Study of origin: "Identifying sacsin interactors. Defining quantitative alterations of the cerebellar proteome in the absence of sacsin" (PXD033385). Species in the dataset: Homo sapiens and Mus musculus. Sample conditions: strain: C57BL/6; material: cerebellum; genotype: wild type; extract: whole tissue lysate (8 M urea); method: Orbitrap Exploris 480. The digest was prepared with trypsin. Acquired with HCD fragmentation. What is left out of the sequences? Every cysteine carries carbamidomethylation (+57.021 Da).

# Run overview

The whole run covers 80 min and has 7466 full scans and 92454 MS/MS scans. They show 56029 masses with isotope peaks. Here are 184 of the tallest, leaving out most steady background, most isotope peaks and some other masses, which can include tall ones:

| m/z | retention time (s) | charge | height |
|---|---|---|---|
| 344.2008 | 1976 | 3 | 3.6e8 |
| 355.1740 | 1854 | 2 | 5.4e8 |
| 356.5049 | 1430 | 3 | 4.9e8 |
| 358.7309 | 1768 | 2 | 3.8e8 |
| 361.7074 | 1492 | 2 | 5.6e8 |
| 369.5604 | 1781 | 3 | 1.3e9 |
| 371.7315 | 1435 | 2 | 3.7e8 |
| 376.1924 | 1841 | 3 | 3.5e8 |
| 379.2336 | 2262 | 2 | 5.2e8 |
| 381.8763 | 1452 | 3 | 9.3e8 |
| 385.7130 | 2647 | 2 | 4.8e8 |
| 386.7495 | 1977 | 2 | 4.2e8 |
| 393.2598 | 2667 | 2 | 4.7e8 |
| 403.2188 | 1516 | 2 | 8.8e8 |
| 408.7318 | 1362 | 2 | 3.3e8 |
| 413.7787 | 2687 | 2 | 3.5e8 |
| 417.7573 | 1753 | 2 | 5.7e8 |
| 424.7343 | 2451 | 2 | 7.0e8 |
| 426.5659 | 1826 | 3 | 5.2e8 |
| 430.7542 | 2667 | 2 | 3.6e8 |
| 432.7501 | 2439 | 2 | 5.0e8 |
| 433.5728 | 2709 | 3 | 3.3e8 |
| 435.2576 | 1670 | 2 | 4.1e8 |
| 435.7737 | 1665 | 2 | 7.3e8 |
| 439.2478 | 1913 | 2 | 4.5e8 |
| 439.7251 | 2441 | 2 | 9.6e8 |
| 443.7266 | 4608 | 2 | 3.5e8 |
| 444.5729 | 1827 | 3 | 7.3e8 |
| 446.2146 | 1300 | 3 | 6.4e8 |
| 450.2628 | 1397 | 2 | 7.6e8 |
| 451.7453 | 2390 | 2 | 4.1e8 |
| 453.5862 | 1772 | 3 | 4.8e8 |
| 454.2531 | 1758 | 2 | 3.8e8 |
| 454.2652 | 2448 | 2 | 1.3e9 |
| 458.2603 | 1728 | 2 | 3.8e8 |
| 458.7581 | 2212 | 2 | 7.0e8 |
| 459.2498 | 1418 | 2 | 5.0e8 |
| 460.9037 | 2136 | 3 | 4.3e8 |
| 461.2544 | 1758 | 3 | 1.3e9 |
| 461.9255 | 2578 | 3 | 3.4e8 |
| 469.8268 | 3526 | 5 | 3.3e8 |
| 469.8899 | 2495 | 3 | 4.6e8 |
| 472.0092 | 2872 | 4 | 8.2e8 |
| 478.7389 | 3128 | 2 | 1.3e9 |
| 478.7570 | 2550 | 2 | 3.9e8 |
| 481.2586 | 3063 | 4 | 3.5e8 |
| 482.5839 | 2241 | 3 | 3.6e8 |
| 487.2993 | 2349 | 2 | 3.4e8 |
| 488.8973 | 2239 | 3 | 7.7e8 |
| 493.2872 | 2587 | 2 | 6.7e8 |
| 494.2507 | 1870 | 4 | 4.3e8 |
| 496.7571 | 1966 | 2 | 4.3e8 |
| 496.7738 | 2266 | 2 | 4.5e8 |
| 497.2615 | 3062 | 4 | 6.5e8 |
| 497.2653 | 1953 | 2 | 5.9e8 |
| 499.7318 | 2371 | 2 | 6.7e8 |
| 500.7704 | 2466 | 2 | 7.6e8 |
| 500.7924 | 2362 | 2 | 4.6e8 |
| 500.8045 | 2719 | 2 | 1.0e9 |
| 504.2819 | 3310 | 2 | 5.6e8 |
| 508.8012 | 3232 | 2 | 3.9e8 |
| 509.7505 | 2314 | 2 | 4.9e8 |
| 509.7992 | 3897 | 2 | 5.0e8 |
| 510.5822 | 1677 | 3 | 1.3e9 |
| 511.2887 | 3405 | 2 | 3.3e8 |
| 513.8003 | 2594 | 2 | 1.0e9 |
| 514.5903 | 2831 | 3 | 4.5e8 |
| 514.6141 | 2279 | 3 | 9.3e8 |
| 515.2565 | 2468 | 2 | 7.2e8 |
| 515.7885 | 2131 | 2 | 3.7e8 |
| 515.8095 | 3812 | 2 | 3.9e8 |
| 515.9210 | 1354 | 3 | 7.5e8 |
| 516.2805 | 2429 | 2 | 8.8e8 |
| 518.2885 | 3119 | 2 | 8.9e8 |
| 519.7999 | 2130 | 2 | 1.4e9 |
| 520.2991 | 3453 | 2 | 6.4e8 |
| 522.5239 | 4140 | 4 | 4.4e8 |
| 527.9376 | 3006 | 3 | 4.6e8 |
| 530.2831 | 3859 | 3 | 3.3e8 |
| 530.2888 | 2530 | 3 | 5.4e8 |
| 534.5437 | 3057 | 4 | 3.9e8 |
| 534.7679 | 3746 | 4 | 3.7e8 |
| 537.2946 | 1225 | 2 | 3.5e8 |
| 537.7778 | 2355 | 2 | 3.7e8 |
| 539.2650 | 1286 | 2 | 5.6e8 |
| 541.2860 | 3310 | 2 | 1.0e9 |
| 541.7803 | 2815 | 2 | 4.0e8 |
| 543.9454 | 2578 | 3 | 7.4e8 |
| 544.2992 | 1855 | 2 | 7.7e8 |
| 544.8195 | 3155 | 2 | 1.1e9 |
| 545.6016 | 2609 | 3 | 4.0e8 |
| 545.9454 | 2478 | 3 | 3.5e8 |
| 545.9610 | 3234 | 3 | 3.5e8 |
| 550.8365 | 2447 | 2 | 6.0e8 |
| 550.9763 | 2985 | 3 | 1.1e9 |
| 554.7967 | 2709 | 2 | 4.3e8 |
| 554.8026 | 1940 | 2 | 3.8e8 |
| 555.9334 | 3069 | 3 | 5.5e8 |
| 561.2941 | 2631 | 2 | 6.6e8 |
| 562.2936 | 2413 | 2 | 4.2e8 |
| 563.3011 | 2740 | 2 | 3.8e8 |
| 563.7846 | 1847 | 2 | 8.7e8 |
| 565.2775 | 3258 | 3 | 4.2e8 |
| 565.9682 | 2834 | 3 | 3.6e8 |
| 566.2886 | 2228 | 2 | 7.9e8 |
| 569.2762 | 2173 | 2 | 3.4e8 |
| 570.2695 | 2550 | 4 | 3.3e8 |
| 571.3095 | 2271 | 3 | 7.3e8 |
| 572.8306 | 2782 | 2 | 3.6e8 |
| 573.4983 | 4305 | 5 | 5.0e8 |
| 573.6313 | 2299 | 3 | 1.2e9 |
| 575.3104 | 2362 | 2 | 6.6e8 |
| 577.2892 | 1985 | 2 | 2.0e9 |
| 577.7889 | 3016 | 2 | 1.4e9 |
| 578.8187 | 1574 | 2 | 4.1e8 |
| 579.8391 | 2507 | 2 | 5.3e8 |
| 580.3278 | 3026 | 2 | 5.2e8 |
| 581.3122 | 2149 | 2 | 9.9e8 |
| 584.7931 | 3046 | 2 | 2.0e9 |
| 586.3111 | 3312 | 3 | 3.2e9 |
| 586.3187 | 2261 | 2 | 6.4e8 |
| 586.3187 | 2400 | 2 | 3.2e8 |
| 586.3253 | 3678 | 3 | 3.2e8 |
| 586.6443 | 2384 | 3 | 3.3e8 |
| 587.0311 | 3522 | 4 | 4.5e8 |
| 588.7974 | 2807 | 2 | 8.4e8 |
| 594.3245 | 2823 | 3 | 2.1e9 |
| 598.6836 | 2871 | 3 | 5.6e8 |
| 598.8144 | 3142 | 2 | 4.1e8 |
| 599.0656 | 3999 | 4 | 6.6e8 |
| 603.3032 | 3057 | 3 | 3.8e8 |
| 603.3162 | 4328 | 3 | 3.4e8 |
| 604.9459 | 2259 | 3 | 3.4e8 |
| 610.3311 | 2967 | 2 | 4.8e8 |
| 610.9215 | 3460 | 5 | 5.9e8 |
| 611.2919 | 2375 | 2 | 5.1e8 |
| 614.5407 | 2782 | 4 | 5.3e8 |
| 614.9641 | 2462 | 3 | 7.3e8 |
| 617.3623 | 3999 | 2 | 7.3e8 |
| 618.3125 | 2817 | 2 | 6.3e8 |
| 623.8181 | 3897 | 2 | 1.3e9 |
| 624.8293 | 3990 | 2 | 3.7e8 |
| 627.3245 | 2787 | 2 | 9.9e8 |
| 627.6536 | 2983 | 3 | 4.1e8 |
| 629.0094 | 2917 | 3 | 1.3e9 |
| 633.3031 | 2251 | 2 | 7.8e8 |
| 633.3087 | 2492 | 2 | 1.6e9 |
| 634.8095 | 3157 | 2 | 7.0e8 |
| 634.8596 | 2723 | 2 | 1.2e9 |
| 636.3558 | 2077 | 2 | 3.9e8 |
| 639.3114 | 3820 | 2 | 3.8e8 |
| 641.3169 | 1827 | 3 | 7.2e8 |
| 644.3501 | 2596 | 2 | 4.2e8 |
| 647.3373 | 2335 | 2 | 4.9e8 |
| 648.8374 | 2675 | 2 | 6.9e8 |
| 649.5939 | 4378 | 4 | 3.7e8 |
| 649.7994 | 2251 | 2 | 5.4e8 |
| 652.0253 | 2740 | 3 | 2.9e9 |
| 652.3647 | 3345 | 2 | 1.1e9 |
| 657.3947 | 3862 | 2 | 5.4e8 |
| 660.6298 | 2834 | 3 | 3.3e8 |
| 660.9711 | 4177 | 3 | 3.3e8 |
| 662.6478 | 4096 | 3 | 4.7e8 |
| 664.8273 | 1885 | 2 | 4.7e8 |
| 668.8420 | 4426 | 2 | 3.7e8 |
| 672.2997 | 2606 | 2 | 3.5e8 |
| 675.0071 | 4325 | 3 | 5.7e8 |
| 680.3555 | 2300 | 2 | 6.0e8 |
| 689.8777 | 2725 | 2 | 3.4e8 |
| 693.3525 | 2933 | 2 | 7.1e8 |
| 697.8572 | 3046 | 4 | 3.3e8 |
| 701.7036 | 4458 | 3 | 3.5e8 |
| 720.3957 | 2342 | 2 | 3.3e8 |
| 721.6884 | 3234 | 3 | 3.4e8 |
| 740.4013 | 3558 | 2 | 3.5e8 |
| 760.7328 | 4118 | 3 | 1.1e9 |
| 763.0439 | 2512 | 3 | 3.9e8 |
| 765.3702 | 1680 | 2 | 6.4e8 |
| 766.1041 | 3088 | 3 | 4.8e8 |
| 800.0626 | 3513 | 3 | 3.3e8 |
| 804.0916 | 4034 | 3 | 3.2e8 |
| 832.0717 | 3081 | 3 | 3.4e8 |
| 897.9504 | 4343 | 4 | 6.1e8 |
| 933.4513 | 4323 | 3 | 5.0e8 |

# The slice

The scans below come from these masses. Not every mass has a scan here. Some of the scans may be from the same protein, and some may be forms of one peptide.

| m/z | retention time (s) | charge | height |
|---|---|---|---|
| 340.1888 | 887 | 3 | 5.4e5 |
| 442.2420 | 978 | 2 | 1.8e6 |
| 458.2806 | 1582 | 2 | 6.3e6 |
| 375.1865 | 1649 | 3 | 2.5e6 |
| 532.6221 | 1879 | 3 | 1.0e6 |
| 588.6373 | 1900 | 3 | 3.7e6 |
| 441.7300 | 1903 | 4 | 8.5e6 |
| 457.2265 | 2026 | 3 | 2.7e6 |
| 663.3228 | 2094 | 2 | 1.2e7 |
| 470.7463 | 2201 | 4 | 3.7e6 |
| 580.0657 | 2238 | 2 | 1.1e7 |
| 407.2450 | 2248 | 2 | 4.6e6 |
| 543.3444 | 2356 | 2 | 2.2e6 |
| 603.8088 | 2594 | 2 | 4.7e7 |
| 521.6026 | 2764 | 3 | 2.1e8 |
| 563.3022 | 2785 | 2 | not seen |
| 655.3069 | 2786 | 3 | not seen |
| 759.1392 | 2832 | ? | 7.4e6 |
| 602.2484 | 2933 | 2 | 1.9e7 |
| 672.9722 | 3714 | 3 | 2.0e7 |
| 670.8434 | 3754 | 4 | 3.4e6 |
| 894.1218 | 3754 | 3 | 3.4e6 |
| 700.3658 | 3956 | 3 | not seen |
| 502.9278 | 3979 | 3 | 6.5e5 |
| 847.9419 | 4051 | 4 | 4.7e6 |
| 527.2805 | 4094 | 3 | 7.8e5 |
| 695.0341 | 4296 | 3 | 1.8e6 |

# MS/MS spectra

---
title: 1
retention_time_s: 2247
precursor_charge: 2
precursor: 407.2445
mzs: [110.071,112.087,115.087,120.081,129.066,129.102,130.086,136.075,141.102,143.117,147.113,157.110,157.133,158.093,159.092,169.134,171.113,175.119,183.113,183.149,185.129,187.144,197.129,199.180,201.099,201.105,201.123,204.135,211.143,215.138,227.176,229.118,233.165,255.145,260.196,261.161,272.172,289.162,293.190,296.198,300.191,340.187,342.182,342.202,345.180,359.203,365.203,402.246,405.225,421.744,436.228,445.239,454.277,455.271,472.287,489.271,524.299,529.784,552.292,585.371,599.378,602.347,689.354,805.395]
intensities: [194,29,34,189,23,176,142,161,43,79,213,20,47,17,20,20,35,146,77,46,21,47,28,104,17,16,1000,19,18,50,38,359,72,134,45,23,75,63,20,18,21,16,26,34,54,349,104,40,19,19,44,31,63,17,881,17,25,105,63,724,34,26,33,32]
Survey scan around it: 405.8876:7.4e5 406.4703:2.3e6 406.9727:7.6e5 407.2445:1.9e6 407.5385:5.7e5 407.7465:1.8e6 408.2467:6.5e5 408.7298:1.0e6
Possible identities:
1. DLILSPR [80%]
2. something else [20%]
Assignments:
201.123 a2
472.287 y4
585.371 y5
229.118 b2
359.203 y3
175.119 y1
255.145 y2-NH3
199.180 internal LI-CO
272.172 y2
454.277 y4-H2O
227.176 internal LI
342.202 b3
112.087 imm R-NH3
293.190 y5^2+
157.110 y1-H2O
158.093 y1-NH3

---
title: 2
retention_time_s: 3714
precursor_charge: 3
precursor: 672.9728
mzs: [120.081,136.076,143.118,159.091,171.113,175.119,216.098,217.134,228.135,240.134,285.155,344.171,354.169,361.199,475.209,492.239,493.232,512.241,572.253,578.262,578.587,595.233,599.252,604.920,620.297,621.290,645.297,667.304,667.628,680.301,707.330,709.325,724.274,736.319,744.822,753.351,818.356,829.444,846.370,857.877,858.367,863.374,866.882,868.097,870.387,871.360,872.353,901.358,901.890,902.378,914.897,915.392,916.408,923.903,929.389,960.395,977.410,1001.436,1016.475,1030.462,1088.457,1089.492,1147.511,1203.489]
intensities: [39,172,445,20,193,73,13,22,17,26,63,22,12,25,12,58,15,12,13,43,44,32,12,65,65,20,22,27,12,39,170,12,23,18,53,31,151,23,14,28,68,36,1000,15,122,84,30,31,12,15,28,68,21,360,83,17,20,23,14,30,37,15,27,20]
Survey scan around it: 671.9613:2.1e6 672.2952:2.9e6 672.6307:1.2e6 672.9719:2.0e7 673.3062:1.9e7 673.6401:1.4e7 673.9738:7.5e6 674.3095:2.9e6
Possible identities:
1. GLNPFERDSMYSQMWR [99%]
Assignments:
866.882 y13^2+
143.118 a2
923.903 y14^2+
171.113 b2
136.076 imm Y
707.330 y5
818.356 y12^2+
870.387 y6
175.119 y1
915.392 y14-NH3^2+
858.367 y13-NH3^2+
620.297 y4
285.155 b3
492.239 y3
744.822 y11^2+
120.081 imm F
680.301 y10^2+
1088.457 y8
857.877 y13-H2O^2+
914.897 y14-H2O^2+
667.304 prec-NH3^3+
1147.511 b10
361.199 y2
1001.436 y7
645.297 internal PFERD
344.171 y2-NH3
159.091 imm W
1203.489 y9
228.135 internal LN
1016.475 b9
216.098 internal SQ
354.169 y5^2+
475.209 y3-NH3

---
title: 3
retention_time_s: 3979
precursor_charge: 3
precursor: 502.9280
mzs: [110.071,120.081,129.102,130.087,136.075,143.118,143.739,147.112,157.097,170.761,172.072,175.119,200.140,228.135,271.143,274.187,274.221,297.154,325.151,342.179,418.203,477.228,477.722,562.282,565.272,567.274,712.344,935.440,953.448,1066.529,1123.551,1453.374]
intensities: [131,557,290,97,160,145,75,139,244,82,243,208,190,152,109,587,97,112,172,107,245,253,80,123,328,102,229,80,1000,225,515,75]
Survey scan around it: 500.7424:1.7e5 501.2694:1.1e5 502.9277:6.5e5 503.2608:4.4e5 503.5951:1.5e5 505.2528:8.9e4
Possible identities:
1. VGNLGLAT(-18.01)SFFNER [55%]
2. VGNLGLATS(-18.01)FFNER [30%]
The peaks do not settle the modification site.
Assignments (first sequence):
953.448 y8
120.081 imm F
1123.551 y10
565.272 y4
129.102 a2
477.228 y8^2+
418.203 y3
157.097 b2
172.072 internal GN
712.344 y5
1066.529 y9
175.119 y1
200.140 internal NL-CO
228.135 internal NL
562.282 y10^2+
271.143 b3
342.179 internal GNLG
935.440 y8-H2O

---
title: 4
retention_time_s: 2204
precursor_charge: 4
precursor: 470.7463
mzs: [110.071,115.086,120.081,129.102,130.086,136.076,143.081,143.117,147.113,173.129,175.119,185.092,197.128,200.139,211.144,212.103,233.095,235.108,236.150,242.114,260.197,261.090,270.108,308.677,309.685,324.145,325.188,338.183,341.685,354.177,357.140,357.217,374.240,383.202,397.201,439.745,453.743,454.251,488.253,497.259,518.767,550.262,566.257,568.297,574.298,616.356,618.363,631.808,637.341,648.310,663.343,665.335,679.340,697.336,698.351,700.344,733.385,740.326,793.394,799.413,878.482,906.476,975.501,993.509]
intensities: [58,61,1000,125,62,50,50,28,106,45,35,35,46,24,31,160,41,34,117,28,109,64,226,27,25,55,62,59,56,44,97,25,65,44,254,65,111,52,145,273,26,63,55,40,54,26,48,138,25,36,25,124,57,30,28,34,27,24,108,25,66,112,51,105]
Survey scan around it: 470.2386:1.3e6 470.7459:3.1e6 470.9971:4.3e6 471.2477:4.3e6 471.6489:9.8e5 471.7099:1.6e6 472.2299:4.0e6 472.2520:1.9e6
Possible identities:
1. IEREHQISPGDFPNLK [99%]
Assignments:
120.081 imm F
497.259 b8^2+
397.201 b6^2+
270.108 internal PGD
212.103 internal PN
488.253 b8-H2O^2+
631.808 b11^2+
129.102 y1-H2O
665.335 b5
236.150 y4^2+
906.476 b7
453.743 b7^2+
260.197 y2
793.394 b6
147.113 y1
993.509 b8
357.140 internal SPGD
878.482 a7
374.240 y3
130.086 y1-NH3
325.188 internal PNL
110.071 imm H
574.298 b10^2+
975.501 b8-H2O
618.363 y5
383.202 b10^3+
648.310 b5-NH3
185.092 internal SP
242.114 internal SPG
733.385 y6
637.341 a5
309.685 y5^2+

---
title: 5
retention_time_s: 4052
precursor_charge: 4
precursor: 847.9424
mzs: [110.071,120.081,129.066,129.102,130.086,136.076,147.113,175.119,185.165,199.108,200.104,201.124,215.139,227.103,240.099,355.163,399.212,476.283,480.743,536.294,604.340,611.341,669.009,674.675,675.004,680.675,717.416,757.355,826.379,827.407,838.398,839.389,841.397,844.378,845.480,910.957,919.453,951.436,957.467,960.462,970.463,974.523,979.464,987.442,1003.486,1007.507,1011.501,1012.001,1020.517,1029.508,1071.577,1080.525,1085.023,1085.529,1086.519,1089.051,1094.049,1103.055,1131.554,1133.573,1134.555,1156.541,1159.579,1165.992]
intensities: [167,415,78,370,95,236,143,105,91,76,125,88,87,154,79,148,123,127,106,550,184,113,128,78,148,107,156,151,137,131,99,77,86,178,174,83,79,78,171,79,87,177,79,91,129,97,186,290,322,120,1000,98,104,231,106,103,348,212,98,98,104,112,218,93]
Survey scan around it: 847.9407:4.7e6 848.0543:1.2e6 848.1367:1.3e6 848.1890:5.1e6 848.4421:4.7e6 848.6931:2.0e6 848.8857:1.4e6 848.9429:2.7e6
Possible identities:
1. QALEQISDFRNTHITTTTFIPEQIQTLSR [90%]
Assignments:
1071.577 y9
536.294 y9^2+
120.081 imm F
1094.049 b19-H2O^2+
1020.517 b18-H2O^2+
1159.579 b20^2+
1103.055 b19^2+
604.340 y5
974.523 y8
845.480 y7
110.071 imm H
717.416 y6
227.103 internal PE
355.163 internal PEQ
827.407 b14^2+
476.283 y4
200.104 b2
1029.508 b18^2+
175.119 y1
201.124 internal IS
215.139 internal IT
970.463 b17-NH3^2+
919.453 b16-H2O^2+
199.108 internal PE-CO

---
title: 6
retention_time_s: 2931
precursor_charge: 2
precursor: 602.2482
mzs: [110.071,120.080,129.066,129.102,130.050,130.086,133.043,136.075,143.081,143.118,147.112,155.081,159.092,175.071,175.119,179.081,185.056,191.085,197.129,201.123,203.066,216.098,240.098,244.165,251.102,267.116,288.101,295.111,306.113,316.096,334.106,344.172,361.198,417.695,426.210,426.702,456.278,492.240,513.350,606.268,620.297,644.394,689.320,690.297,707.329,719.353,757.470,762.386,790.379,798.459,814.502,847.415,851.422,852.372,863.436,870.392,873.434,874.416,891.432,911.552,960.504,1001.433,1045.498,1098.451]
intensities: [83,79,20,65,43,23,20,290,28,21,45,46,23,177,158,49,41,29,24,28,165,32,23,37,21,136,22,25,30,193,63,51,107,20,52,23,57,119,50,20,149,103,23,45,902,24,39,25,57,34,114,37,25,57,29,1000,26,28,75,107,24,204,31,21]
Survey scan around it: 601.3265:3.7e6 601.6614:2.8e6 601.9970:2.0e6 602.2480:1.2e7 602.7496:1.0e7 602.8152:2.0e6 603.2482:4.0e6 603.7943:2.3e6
Relative to scan 2, the neutral mass is about 813.41 Da lighter. The peaks in common include that scan's y1, y2, y3, y4, y5, y6 and y7. Moved by the same mass: scan 2's b9 to 203.066 (b2 here), b10 to 334.106 (b3 here).
Possible identities:
1. DSMYSQMWR [99%]
Assignments:
870.392 y6
707.329 y5
136.075 imm Y
1001.433 y7
316.096 b3-H2O
175.071 a2
203.066 b2
175.119 y1
620.297 y4
267.116 internal MY-CO
492.240 y3
361.198 y2
334.106 b3
344.172 y2-NH3
690.297 y5-NH3
185.056 b2-H2O
216.098 internal SQ
306.113 a3
295.111 internal MY
689.320 y5-H2O
159.092 imm W
251.102 internal YS

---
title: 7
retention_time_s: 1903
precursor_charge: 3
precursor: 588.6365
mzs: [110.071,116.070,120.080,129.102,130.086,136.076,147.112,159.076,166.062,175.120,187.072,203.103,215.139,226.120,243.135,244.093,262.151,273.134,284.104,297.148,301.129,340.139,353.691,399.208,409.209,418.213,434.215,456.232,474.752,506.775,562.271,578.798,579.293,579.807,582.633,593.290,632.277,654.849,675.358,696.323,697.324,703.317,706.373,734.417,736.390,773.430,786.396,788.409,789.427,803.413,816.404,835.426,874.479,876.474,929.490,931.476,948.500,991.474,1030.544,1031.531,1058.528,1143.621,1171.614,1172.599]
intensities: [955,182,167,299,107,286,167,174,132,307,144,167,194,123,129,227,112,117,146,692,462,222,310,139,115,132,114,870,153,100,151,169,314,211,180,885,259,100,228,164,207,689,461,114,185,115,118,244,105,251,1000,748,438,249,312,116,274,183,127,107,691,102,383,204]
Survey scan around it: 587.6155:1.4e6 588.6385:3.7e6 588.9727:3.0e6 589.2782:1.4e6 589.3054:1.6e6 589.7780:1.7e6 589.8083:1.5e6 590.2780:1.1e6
Possible identities:
1. RNMTEALLELHGHSR [99%]
Assignments:
816.404 b7
110.071 imm H
593.290 y5
456.232 y4
835.426 y7
297.148 y5^2+
1058.528 b9
703.317 b6
706.373 y6
1171.614 b10
929.490 b8
353.691 y6^2+
175.120 y1
948.500 y8
632.277 b5
788.409 a7
215.139 internal LE-CO
582.633 prec-H2O^3+
474.752 y8^2+
399.208 y3
418.213 y7^2+
243.135 internal LE
786.396 b14-H2O^2+
931.476 y8-NH3
409.209 y7-H2O^2+
262.151 y2
1143.621 a10
654.849 b11^2+

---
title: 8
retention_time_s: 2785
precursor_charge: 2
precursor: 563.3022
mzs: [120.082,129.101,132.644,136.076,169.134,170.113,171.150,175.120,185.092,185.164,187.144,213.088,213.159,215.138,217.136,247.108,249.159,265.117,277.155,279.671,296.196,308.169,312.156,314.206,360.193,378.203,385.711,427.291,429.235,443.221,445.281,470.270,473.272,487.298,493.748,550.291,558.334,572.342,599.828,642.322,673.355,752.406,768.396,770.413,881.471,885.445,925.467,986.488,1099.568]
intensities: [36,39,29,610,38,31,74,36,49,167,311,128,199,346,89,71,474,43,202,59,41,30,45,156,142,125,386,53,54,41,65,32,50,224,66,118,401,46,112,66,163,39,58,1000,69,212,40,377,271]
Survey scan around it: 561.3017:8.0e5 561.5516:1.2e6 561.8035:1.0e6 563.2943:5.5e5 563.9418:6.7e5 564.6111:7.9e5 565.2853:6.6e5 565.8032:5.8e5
Possible identities:
1. LMILSTEYR [30%]
2. KDLTEYLSR selected as M+1 [10%]
3. something else [60%]
Different peptides fit this precursor.
Assignments (first sequence):
770.413 b7-H2O
136.076 imm Y
558.334 b5
314.206 internal ILS
217.136 a2
881.471 y7
768.396 y6
296.196 internal ILS-H2O
175.120 y1
Likely interfering peptide: LYTLVLTDPDAPSRK (3+), giving b2 277.155, b3 378.203, y4 487.298, y8 885.445, y9 986.488, y10 1099.568

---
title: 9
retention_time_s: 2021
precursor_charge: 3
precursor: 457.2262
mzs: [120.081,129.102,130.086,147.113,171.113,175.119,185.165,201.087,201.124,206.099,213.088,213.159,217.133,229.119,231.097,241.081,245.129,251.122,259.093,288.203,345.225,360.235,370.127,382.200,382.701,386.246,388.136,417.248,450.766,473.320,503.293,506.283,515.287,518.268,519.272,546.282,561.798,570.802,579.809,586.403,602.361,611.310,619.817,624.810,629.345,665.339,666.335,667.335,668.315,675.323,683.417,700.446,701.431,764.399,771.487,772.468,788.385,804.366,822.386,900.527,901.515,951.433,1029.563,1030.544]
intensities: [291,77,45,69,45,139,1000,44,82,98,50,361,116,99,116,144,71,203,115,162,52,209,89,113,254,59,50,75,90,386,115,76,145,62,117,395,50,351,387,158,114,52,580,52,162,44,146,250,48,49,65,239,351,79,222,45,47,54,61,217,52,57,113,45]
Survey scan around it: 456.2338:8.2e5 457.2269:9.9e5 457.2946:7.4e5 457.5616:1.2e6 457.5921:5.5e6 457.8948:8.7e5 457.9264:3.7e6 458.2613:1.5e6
Possible identities:
1. MFFRQQDEIR [99%]
Assignments:
619.817 y9^2+
546.282 y8^2+
120.081 imm F
251.122 a2
288.203 y2
175.119 y1
417.248 y3
788.385 y6
Likely interfering peptide: LVEEEANILGRK (3+), giving y1 147.113, b2 213.159, y3 360.235, y4 473.320, y5 586.403, y6 700.446, y7 771.487, y8 900.527, y9 1029.563

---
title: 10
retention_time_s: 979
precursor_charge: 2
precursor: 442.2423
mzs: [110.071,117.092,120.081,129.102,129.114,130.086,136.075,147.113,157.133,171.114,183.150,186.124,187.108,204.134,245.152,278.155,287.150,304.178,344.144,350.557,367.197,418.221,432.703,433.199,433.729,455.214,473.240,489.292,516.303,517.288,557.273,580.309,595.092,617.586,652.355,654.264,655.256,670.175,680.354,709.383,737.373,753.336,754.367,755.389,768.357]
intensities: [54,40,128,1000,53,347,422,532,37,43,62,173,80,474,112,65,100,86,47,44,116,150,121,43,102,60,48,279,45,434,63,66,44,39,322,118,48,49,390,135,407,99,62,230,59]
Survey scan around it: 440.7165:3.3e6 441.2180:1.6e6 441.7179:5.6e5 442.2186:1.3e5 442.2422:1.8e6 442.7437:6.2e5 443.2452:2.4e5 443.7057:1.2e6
Possible identities:
1. FRNVYGK [98%]
Assignments:
129.102 y1-H2O
147.113 y1
204.134 y2
517.288 b4
136.075 imm Y
737.373 b6
680.354 b5
130.086 y1-NH3
652.355 a5
489.292 a4
186.124 y2-H2O
418.221 b3
709.383 a6
120.081 imm F
367.197 y3
433.729 prec-NH3^2+
287.150 b2-NH3
304.178 b2
187.108 y2-NH3
580.309 y5
129.114 imm R

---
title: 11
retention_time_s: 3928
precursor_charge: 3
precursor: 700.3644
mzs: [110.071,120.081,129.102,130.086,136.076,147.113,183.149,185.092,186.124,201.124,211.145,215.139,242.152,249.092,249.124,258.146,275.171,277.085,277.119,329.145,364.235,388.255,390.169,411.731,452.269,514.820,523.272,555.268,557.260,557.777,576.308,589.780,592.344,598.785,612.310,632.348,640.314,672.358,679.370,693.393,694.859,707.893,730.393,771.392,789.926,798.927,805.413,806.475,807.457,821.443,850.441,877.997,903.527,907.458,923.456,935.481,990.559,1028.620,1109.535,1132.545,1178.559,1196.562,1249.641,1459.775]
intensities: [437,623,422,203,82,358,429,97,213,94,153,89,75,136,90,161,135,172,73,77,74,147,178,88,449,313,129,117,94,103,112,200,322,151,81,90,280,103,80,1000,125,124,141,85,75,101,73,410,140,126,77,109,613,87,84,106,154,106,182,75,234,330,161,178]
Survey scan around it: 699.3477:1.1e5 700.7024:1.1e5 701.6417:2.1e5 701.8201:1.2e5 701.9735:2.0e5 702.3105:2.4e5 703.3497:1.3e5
Possible identities:
1. M(+15.99)ELLHPLGSDSPITGFLQK [99%]
Assignments:
693.393 y6
120.081 imm F
903.527 y8
452.269 y8^2+
110.071 imm H
183.149 internal PL-CO
129.102 y1-H2O
806.475 y7
147.113 y1
1196.562 b11
592.344 y5
640.314 b5
1178.559 b11-H2O
130.086 y1-NH3
589.780 b11-H2O^2+
1109.535 b10
390.169 b3
1459.775 y14
277.085 b2
1249.641 y12
258.146 y2-NH3
990.559 y9
211.145 internal PL
598.785 b11^2+
388.255 y3
730.393 y14^2+
249.092 a2
275.171 y2
555.268 b10^2+
798.927 y15^2+
185.092 internal SP
557.260 internal PLGSDS
215.139 internal IT
850.441 b7
242.152 internal LQ
364.235 internal LLH

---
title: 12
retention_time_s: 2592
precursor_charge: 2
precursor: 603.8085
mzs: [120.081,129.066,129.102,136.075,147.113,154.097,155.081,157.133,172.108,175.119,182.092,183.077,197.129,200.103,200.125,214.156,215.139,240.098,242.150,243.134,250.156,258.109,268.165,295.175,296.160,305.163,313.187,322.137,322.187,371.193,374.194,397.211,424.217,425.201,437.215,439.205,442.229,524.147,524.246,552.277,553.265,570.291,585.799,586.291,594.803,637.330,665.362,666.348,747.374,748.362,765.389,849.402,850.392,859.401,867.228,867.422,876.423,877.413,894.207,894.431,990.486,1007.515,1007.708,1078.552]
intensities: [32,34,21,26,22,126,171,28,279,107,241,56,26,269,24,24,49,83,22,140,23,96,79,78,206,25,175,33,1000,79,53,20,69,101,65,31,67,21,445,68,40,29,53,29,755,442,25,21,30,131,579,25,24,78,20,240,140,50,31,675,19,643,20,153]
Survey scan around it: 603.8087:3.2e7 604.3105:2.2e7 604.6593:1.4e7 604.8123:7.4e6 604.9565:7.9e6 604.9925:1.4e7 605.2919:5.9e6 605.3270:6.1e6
Possible identities:
1. QALEQISDFR [99%]
Assignments:
322.187 y2
594.803 prec-H2O^2+
894.431 y7
1007.515 y8
765.389 y6
524.246 y4
637.330 y5
172.108 a2
200.103 b2
182.092 b2-H2O
867.422 b8-H2O
296.160 b3-NH3
313.187 b3
1078.552 y9
243.134 internal LE
876.423 y7-H2O
748.362 y6-NH3
175.119 y1
425.201 b4-NH3
258.109 internal EQ
240.098 internal EQ-H2O
371.193 internal LEQ
295.175 b3-H2O
424.217 b4-H2O
552.277 b5-H2O
442.229 b4
437.215 y3
183.077 b2-NH3
374.194 y6-H2O^2+
877.413 y7-NH3
215.139 internal LE-CO
553.265 b5-NH3
120.081 imm F
439.205 y7-NH3^2+
747.374 y6-H2O
570.291 b5
665.362 b6-H2O
305.163 y2-NH3
214.156 internal QI-CO
242.150 internal QI
666.348 b6-NH3
990.486 y8-NH3

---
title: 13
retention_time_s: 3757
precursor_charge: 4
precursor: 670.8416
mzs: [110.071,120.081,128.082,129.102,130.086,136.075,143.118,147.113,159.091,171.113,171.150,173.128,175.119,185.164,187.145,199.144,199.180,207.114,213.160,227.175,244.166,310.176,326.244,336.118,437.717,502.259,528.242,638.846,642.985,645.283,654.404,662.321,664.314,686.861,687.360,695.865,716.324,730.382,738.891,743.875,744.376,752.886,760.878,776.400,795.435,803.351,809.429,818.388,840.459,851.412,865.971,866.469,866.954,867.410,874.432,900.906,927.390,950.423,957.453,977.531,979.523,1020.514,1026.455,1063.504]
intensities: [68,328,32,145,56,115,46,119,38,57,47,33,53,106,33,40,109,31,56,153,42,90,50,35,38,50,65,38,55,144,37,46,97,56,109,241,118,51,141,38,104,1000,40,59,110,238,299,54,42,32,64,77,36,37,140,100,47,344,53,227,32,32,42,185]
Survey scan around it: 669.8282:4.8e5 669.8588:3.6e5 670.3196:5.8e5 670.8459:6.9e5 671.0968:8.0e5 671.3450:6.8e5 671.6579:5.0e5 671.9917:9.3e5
Possible identities:
1. RVGLVEWHPTTNNILFSAGYDYK [99%]
Assignments:
752.886 b13^2+
950.423 y8
120.081 b2-NH3^2+
809.429 b14^2+
695.865 b12^2+
803.351 y7
977.531 b8
1063.504 y9
227.175 internal IL
129.102 y1-H2O
645.283 y5
147.113 y1
716.324 y6
136.075 imm Y
199.180 internal IL-CO
687.360 b12-NH3^2+
185.164 internal LV-CO
744.376 b13-NH3^2+
310.176 y2
866.469 b15^2+ iso1
110.071 imm H
528.242 internal PTTNN
865.971 b15^2+
171.113 internal GL
213.160 internal LV
686.861 b12-H2O^2+
130.086 y1-NH3
502.259 b13^3+
143.118 internal GL-CO
159.091 imm W
743.875 b13-H2O^2+
638.846 b11^2+
336.118 internal GYD

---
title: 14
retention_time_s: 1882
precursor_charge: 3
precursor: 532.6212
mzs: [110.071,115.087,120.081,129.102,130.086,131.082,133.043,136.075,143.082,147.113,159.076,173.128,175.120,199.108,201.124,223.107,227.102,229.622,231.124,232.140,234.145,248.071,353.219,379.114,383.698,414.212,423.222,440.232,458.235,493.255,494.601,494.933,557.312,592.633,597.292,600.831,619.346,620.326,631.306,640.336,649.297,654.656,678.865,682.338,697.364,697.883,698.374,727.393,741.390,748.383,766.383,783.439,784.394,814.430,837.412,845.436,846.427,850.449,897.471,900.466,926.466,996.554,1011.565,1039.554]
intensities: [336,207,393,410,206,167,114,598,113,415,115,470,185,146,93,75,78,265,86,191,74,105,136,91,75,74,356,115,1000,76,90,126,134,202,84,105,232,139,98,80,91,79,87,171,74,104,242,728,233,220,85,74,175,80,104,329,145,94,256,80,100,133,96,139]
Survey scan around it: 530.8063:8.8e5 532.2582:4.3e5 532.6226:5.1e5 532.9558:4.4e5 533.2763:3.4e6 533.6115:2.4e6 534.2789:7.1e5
Possible identities:
1. AAPLRTGN(+0.98)GSLVPEGR [90%]
Assignments:
458.235 y4
727.393 y14^2+
229.622 y4^2+
115.087 a2
232.140 y2
175.120 y1
1039.554 b11
353.219 b4
557.312 y5
440.232 y4-H2O
143.082 b2
926.466 b10
1011.565 a11
678.865 y13^2+

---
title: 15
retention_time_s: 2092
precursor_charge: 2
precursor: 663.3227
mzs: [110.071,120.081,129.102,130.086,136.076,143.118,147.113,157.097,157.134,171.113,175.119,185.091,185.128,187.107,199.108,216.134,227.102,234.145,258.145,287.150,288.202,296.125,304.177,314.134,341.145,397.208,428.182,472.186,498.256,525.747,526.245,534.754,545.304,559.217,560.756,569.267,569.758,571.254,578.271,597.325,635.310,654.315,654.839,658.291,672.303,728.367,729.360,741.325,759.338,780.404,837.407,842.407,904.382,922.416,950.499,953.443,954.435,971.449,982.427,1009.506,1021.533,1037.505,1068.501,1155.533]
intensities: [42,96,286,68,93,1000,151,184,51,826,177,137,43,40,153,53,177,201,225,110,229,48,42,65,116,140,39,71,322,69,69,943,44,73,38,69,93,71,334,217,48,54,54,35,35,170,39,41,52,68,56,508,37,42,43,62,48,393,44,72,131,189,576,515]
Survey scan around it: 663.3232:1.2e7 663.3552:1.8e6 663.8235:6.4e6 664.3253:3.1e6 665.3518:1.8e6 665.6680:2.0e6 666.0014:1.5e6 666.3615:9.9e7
Possible identities:
1. AVSPENMVTYSK [99%]
Assignments:
143.118 a2
534.754 y9^2+
171.113 b2
1068.501 y9
1155.533 y10
842.407 y7
971.449 y8
578.271 y10^2+
498.256 y4
129.102 y1-H2O
258.145 b3
597.325 y5
234.145 y2
157.097 internal SP-CO
227.102 internal PE
728.367 y6
199.108 internal PE-CO
147.113 y1
397.208 y3
185.091 internal SP
341.145 internal PEN
569.758 y10-NH3^2+
136.076 imm Y
472.186 internal PENM
571.254 internal PENMV
526.245 y9-NH3^2+
525.747 y9-H2O^2+
569.267 y10-H2O^2+
130.086 y1-NH3
314.134 internal SPE
953.443 y8-H2O
654.315 prec-H2O^2+
216.134 y2-H2O
296.125 internal SPE-H2O
187.107 internal VS
672.303 internal PENMVT
Likely interfering peptide: FRALYEQEIR (2+), giving y1 175.119, y2 288.202, b2 304.177, y4 545.304, b6 780.404, y6 837.407, y7 950.499, y8 1021.533, b8 1037.505

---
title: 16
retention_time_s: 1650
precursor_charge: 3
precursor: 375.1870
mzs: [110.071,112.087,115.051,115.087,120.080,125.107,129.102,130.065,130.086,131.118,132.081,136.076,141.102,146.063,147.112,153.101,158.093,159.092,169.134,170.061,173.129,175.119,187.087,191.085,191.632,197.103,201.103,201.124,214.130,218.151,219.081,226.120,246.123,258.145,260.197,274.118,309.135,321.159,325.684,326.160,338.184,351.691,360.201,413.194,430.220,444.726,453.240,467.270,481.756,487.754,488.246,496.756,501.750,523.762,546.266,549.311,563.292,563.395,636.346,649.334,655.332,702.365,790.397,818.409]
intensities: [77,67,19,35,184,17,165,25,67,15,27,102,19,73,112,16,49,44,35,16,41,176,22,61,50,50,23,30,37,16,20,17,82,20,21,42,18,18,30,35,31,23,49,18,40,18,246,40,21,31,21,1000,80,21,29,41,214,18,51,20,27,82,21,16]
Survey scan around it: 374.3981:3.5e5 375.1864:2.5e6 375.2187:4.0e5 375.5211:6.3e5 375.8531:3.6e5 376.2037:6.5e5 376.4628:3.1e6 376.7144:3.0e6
Possible identities:
1. MSWRPQYR [99%]
Assignments:
496.756 y7^2+
453.240 y6^2+
563.292 y4
175.119 y1
136.076 imm Y
702.365 y5-NH3
246.123 internal SW-CO
112.087 imm R-NH3
191.085 a2
158.093 y1-NH3
360.201 y5^2+
159.092 imm W
274.118 internal SW
430.220 internal SWR
487.754 y7-H2O^2+
338.184 y2
546.266 y4-NH3
351.691 y5-NH3^2+
488.246 y7-NH3^2+
219.081 b2
321.159 y2-NH3
444.726 y6-NH3^2+
226.120 internal PQ

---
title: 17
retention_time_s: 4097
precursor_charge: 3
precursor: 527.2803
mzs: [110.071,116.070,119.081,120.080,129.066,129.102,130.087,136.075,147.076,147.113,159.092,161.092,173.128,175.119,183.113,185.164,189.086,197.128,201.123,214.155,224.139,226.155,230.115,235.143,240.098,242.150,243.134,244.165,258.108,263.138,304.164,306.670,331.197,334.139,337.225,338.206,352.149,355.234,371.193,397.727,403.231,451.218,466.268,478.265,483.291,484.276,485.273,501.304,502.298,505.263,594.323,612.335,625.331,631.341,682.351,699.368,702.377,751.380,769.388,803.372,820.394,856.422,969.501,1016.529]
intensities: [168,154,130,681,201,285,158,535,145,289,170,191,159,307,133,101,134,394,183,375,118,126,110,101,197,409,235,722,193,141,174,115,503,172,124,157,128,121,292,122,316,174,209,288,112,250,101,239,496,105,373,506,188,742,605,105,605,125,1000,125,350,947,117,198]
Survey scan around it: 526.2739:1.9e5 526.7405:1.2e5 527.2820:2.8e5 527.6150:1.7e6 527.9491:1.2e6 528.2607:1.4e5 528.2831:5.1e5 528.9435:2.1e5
Possible identities:
1. STYVLSNLAEVVER [99%]
Assignments:
631.341 y5
702.377 y6
136.075 imm Y
502.298 y4
403.231 y3
175.119 y1
1016.529 y9
161.092 a2
304.164 y2
451.218 b4
334.139 b3-H2O
189.086 b2
352.149 b3
485.273 y4-NH3
Likely interfering peptide: QIIEQLSSGFFSPK (3+), giving y1 147.113, b2 242.150, y2 244.165, y3 331.197, b3 355.234, y4 478.265, b4 484.276, b5 612.335, y5 625.331, y6 682.351, y7 769.388, y8 856.422, y9 969.501

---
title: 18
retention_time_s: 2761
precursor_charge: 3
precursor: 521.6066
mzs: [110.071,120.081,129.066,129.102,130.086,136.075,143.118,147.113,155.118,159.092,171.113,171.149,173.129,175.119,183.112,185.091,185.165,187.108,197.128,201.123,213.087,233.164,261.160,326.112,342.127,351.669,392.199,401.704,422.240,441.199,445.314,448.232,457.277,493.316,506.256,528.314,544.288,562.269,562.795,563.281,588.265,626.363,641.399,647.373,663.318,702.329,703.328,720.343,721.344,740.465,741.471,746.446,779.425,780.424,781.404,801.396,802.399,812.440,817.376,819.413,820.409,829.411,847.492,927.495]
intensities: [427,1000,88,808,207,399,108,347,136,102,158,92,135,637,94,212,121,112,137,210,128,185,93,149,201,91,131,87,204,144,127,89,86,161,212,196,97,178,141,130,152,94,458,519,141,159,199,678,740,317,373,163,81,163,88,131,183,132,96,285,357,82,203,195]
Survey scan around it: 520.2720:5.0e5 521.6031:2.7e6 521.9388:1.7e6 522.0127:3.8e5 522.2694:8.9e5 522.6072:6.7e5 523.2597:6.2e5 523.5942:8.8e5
Possible identities:
1. DPEVFQTVSDGLKK [99%]
Assignments:
120.081 imm F
129.102 y1-H2O
647.373 y6
147.113 y1
185.091 a2
130.086 y1-NH3
847.492 y8
342.127 b3
746.446 y7
588.265 b5
441.199 b4
213.087 b2
445.314 y4
817.376 b7

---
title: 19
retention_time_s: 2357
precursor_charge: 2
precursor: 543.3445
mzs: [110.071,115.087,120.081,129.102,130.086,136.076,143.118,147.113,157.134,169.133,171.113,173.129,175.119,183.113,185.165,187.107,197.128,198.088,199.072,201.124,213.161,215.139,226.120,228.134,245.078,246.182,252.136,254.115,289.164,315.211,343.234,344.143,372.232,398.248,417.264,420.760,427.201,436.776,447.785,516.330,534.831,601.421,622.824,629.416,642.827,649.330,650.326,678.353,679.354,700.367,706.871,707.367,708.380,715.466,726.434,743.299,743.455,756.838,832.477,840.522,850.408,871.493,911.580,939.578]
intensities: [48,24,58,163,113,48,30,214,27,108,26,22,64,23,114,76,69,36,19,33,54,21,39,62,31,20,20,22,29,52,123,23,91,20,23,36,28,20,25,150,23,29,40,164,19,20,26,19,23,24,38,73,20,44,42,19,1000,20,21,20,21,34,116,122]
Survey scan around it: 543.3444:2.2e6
Possible identities:
1. RFLVLNPVK [99%]
Assignments:
743.455 b6
147.113 y1
629.416 b5
129.102 y1-H2O
516.330 b4
343.234 y3
939.578 b8
911.580 a8
185.165 internal LV-CO
130.086 y1-NH3
169.133 internal PV-CO
372.232 b6^2+
197.128 internal PV
228.134 internal LN
120.081 imm F
213.161 internal LV
315.211 b5^2+
715.466 a6
726.434 b6-NH3
420.760 b7^2+
601.421 a5
534.831 prec-NH3^2+
417.264 b3
246.182 y2
840.522 b7

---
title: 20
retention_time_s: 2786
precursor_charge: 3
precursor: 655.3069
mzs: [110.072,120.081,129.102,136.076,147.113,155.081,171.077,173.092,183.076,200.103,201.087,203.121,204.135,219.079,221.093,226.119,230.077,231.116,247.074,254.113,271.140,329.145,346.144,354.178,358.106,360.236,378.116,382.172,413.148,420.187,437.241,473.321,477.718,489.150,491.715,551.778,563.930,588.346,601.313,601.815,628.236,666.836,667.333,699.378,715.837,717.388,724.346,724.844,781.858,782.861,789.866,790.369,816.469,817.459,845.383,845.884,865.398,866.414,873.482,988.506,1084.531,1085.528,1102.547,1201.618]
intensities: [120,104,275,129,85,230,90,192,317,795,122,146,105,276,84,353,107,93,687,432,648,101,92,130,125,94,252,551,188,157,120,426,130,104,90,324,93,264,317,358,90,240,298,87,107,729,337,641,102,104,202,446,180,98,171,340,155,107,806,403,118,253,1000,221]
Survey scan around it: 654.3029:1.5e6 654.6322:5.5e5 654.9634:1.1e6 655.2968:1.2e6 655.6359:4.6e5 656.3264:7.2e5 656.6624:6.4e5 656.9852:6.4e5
Possible identities:
1. EAAQVDM(+15.99)VNDGVEDLRGK selected as M+2 [55%]
2. EAAQ(+0.98)VDM(+15.99)VNDGVEDLRGK selected as M+1 [30%]
The extra dalton could be deamidation or an isotope peak.
Assignments (first sequence):
1102.547 y10
873.482 y8
200.103 internal AQ
717.388 y6
271.140 internal AAQ
382.172 b4-H2O
254.113 b3-H2O
473.321 y4
988.506 y9
601.815 y11^2+ iso1
551.778 y10^2+
183.076 b2-H2O
601.313 y11^2+
129.102 y1-H2O
588.346 y5
1085.528 y10-NH3
1201.618 y11
173.092 a2
201.087 b2
437.241 y8^2+
1084.531 y10-H2O
230.077 internal ND
204.135 y2
329.145 internal VND
360.236 y3
699.378 y6-H2O
147.113 y1

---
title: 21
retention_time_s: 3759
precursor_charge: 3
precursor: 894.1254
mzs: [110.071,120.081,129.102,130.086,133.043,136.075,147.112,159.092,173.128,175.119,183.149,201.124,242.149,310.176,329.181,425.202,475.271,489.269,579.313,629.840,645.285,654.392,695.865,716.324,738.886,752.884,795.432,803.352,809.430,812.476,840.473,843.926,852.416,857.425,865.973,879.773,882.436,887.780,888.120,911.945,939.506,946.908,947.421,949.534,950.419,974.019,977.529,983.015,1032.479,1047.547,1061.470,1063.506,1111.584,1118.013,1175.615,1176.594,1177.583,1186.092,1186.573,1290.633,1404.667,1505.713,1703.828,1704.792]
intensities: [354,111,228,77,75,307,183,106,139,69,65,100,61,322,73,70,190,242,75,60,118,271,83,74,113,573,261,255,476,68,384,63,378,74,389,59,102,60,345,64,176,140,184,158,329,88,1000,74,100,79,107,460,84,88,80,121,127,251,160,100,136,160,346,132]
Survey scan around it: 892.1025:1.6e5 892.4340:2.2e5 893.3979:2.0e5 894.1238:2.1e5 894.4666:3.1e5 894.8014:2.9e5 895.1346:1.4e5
The same neutral mass as scan 13, at another charge and at about the same time. The peaks in common include that scan's b15^2+, y1, y2, y5, y6, y7, y8 and y9.
Possible identities:
1. RVGLVEWHPTTNNILFSAGYDYK [99%]
Assignments:
977.529 b8
752.884 b13^2+
809.430 b14^2+
1063.506 y9
865.973 b15^2+
840.473 b7
852.416 y15^2+
110.071 imm H
1703.828 y15
888.120 prec-H2O^3+
950.419 y8
310.176 y2
136.075 imm Y
654.392 b6
803.352 y7
1186.092 b21^2+
489.269 b8^2+
129.102 y1-H2O
147.112 y1
939.506 b16^2+
1505.713 y13
949.534 a8
1404.667 y12
1177.583 b21-NH3^2+
1176.594 y10
645.285 y5
120.081 b2-NH3^2+
159.092 imm W
1290.633 y11
974.019 b17-H2O^2+
695.865 b12^2+
1175.615 b10
130.086 y1-NH3
579.313 b10-H2O^2+
716.324 y6
983.015 b17^2+
425.202 y3
812.476 a7
911.945 y16-H2O^2+
629.840 b11-H2O^2+

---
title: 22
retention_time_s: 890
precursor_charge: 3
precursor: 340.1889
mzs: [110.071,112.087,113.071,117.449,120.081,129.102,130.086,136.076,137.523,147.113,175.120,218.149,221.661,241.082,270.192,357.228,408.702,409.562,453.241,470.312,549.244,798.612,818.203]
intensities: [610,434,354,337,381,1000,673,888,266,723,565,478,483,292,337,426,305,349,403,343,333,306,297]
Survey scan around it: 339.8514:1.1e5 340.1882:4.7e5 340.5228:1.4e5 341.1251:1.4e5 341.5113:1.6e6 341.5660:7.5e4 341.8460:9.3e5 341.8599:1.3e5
Possible identities:
1. IRSLSDEAK [99%]
Assignments:
129.102 y1-H2O
147.113 y1
130.086 y1-NH3
218.149 y2
112.087 imm R-NH3
357.228 b3
453.241 y8^2+
470.312 b4
270.192 b2
549.244 y5

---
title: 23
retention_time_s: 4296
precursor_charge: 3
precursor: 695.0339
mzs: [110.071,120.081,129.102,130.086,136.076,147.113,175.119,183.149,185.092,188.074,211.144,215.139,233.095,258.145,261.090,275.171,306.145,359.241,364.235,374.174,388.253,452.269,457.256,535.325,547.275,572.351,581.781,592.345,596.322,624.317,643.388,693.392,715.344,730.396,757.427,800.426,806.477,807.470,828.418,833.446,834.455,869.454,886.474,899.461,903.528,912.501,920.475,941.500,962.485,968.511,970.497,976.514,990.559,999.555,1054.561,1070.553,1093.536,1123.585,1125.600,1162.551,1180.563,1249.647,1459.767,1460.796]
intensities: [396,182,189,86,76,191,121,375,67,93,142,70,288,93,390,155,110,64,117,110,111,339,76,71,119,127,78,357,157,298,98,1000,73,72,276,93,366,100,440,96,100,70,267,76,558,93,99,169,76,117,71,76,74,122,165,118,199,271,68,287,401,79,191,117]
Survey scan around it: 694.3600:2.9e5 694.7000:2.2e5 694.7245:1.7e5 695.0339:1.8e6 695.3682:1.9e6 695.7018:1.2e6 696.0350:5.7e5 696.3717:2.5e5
Relative to scan 11, the neutral mass is about 15.99 Da lighter. Shared peaks include that scan's y6, y7, y8, y8^2+, y9, y12, y14 and y14^2+. Shifted by that mass: that scan's b2 to 261.090, b3 to 374.174, b5 to 624.317, b7 to 834.455, b10 to 1093.536.
Possible identities:
1. MELLHPLGSDSPITGFLQK [99%]
Assignments:
693.392 y6
903.528 y8
1180.563 b11
110.071 imm H
261.090 b2
183.149 internal PL-CO
806.477 y7
592.345 y5
452.269 y8^2+
624.317 b5
233.095 a2
1162.551 b11-H2O
1093.536 b10
147.113 y1
1459.767 y14
129.102 y1-H2O
120.081 imm F
596.322 a5
275.171 y2
211.144 internal PL
547.275 b10^2+
364.235 internal LLH
388.253 y3
374.174 b3
306.145 internal TGF
834.455 b7
258.145 y2-NH3
130.086 y1-NH3
1249.647 y12
581.781 b11-H2O^2+
990.559 y9
730.396 y14^2+
535.325 y4
215.139 internal IT
185.092 internal SP

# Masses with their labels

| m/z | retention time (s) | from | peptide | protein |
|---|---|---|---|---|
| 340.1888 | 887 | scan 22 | IRSLSDEAK | Mcee |
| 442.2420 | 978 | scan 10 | FRNVYGK | Coro2b |
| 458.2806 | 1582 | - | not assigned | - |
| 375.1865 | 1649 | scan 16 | MSWRPQYR | Coro2b |
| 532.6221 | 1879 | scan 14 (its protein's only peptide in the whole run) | AAPLRTGN(+0.98)GSLVPEGR | Camk2g (rests on one peptide) |
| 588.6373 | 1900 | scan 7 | RNMTEALLELHGHSR | Coro2b |
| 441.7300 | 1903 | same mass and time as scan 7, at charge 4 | RNMTEALLELHGHSR | Coro2b |
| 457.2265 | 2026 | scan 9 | MFFRQQDEIR | Coro2b |
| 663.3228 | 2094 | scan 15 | AVSPENMVTYSK | Cd200 |
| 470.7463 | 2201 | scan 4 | IEREHQISPGDFPNLK | Ehd3 |
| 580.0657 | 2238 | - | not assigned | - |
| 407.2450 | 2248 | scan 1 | DLILSPR (uncertain) | Sf3b3 (or a close relative), if the peptide is right |
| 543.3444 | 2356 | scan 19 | RFLVLNPVK | Mark3 |
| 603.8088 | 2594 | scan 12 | QALEQISDFR | Grid2 |
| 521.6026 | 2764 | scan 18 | DPEVFQTVSDGLKK | Ehd3 |
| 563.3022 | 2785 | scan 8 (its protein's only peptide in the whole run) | LMILSTEYR (only a guess) | LRRIQ1, if the peptide is right (rests on one peptide) |
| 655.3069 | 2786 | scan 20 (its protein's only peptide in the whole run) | EAAQVDM(+15.99)VNDGVEDLRGK selected as M+2 (uncertain) | Gstp2 (rests on one peptide) |
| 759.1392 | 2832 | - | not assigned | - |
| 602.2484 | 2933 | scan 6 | DSMYSQMWR | Grid2 |
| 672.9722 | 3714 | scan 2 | GLNPFERDSMYSQMWR | Grid2 |
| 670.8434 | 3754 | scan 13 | RVGLVEWHPTTNNILFSAGYDYK | Coro2b |
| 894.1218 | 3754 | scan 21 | RVGLVEWHPTTNNILFSAGYDYK | Coro2b |
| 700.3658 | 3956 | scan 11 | M(+15.99)ELLHPLGSDSPITGFLQK | Mcee |
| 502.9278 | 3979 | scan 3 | VGNLGLAT(-18.01)SFFNER (site uncertain) | Ddx3x (or a close relative) |
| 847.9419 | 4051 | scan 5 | QALEQISDFRNTHITTTTFIPEQIQTLSR | Grid2 |
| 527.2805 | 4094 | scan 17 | STYVLSNLAEVVER | Fbxo22 |
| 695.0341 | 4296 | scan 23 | MELLHPLGSDSPITGFLQK | Mcee |

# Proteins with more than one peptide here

- Scans 2, 5, 6 and 12: 4 peptides of Glutamate receptor ionotropic, delta-2 (Grid2, Q61625). These scans cover residues 695-710 and 914-942 of its 1007 residues.
- Scans 4 and 18: 2 peptides of EH domain-containing protein 3 (Ehd3, Q9QXY6). These scans cover residues 14-27 and 342-357 of its 535 residues.
- Scans 7, 9, 10, 13, 16 and 21: 5 peptides of Coronin-2B (Coro2b, Q8BH44). These scans cover residues 6-13, 17-23, 124-161 and 441-450 of its 480 residues.
- Scans 11, 22 and 23: 2 peptides of Methylmalonyl-CoA epimerase, mitochondrial (Mcee, Q9D1I5). These scans cover residues 98-116 and 144-152 of its 178 residues.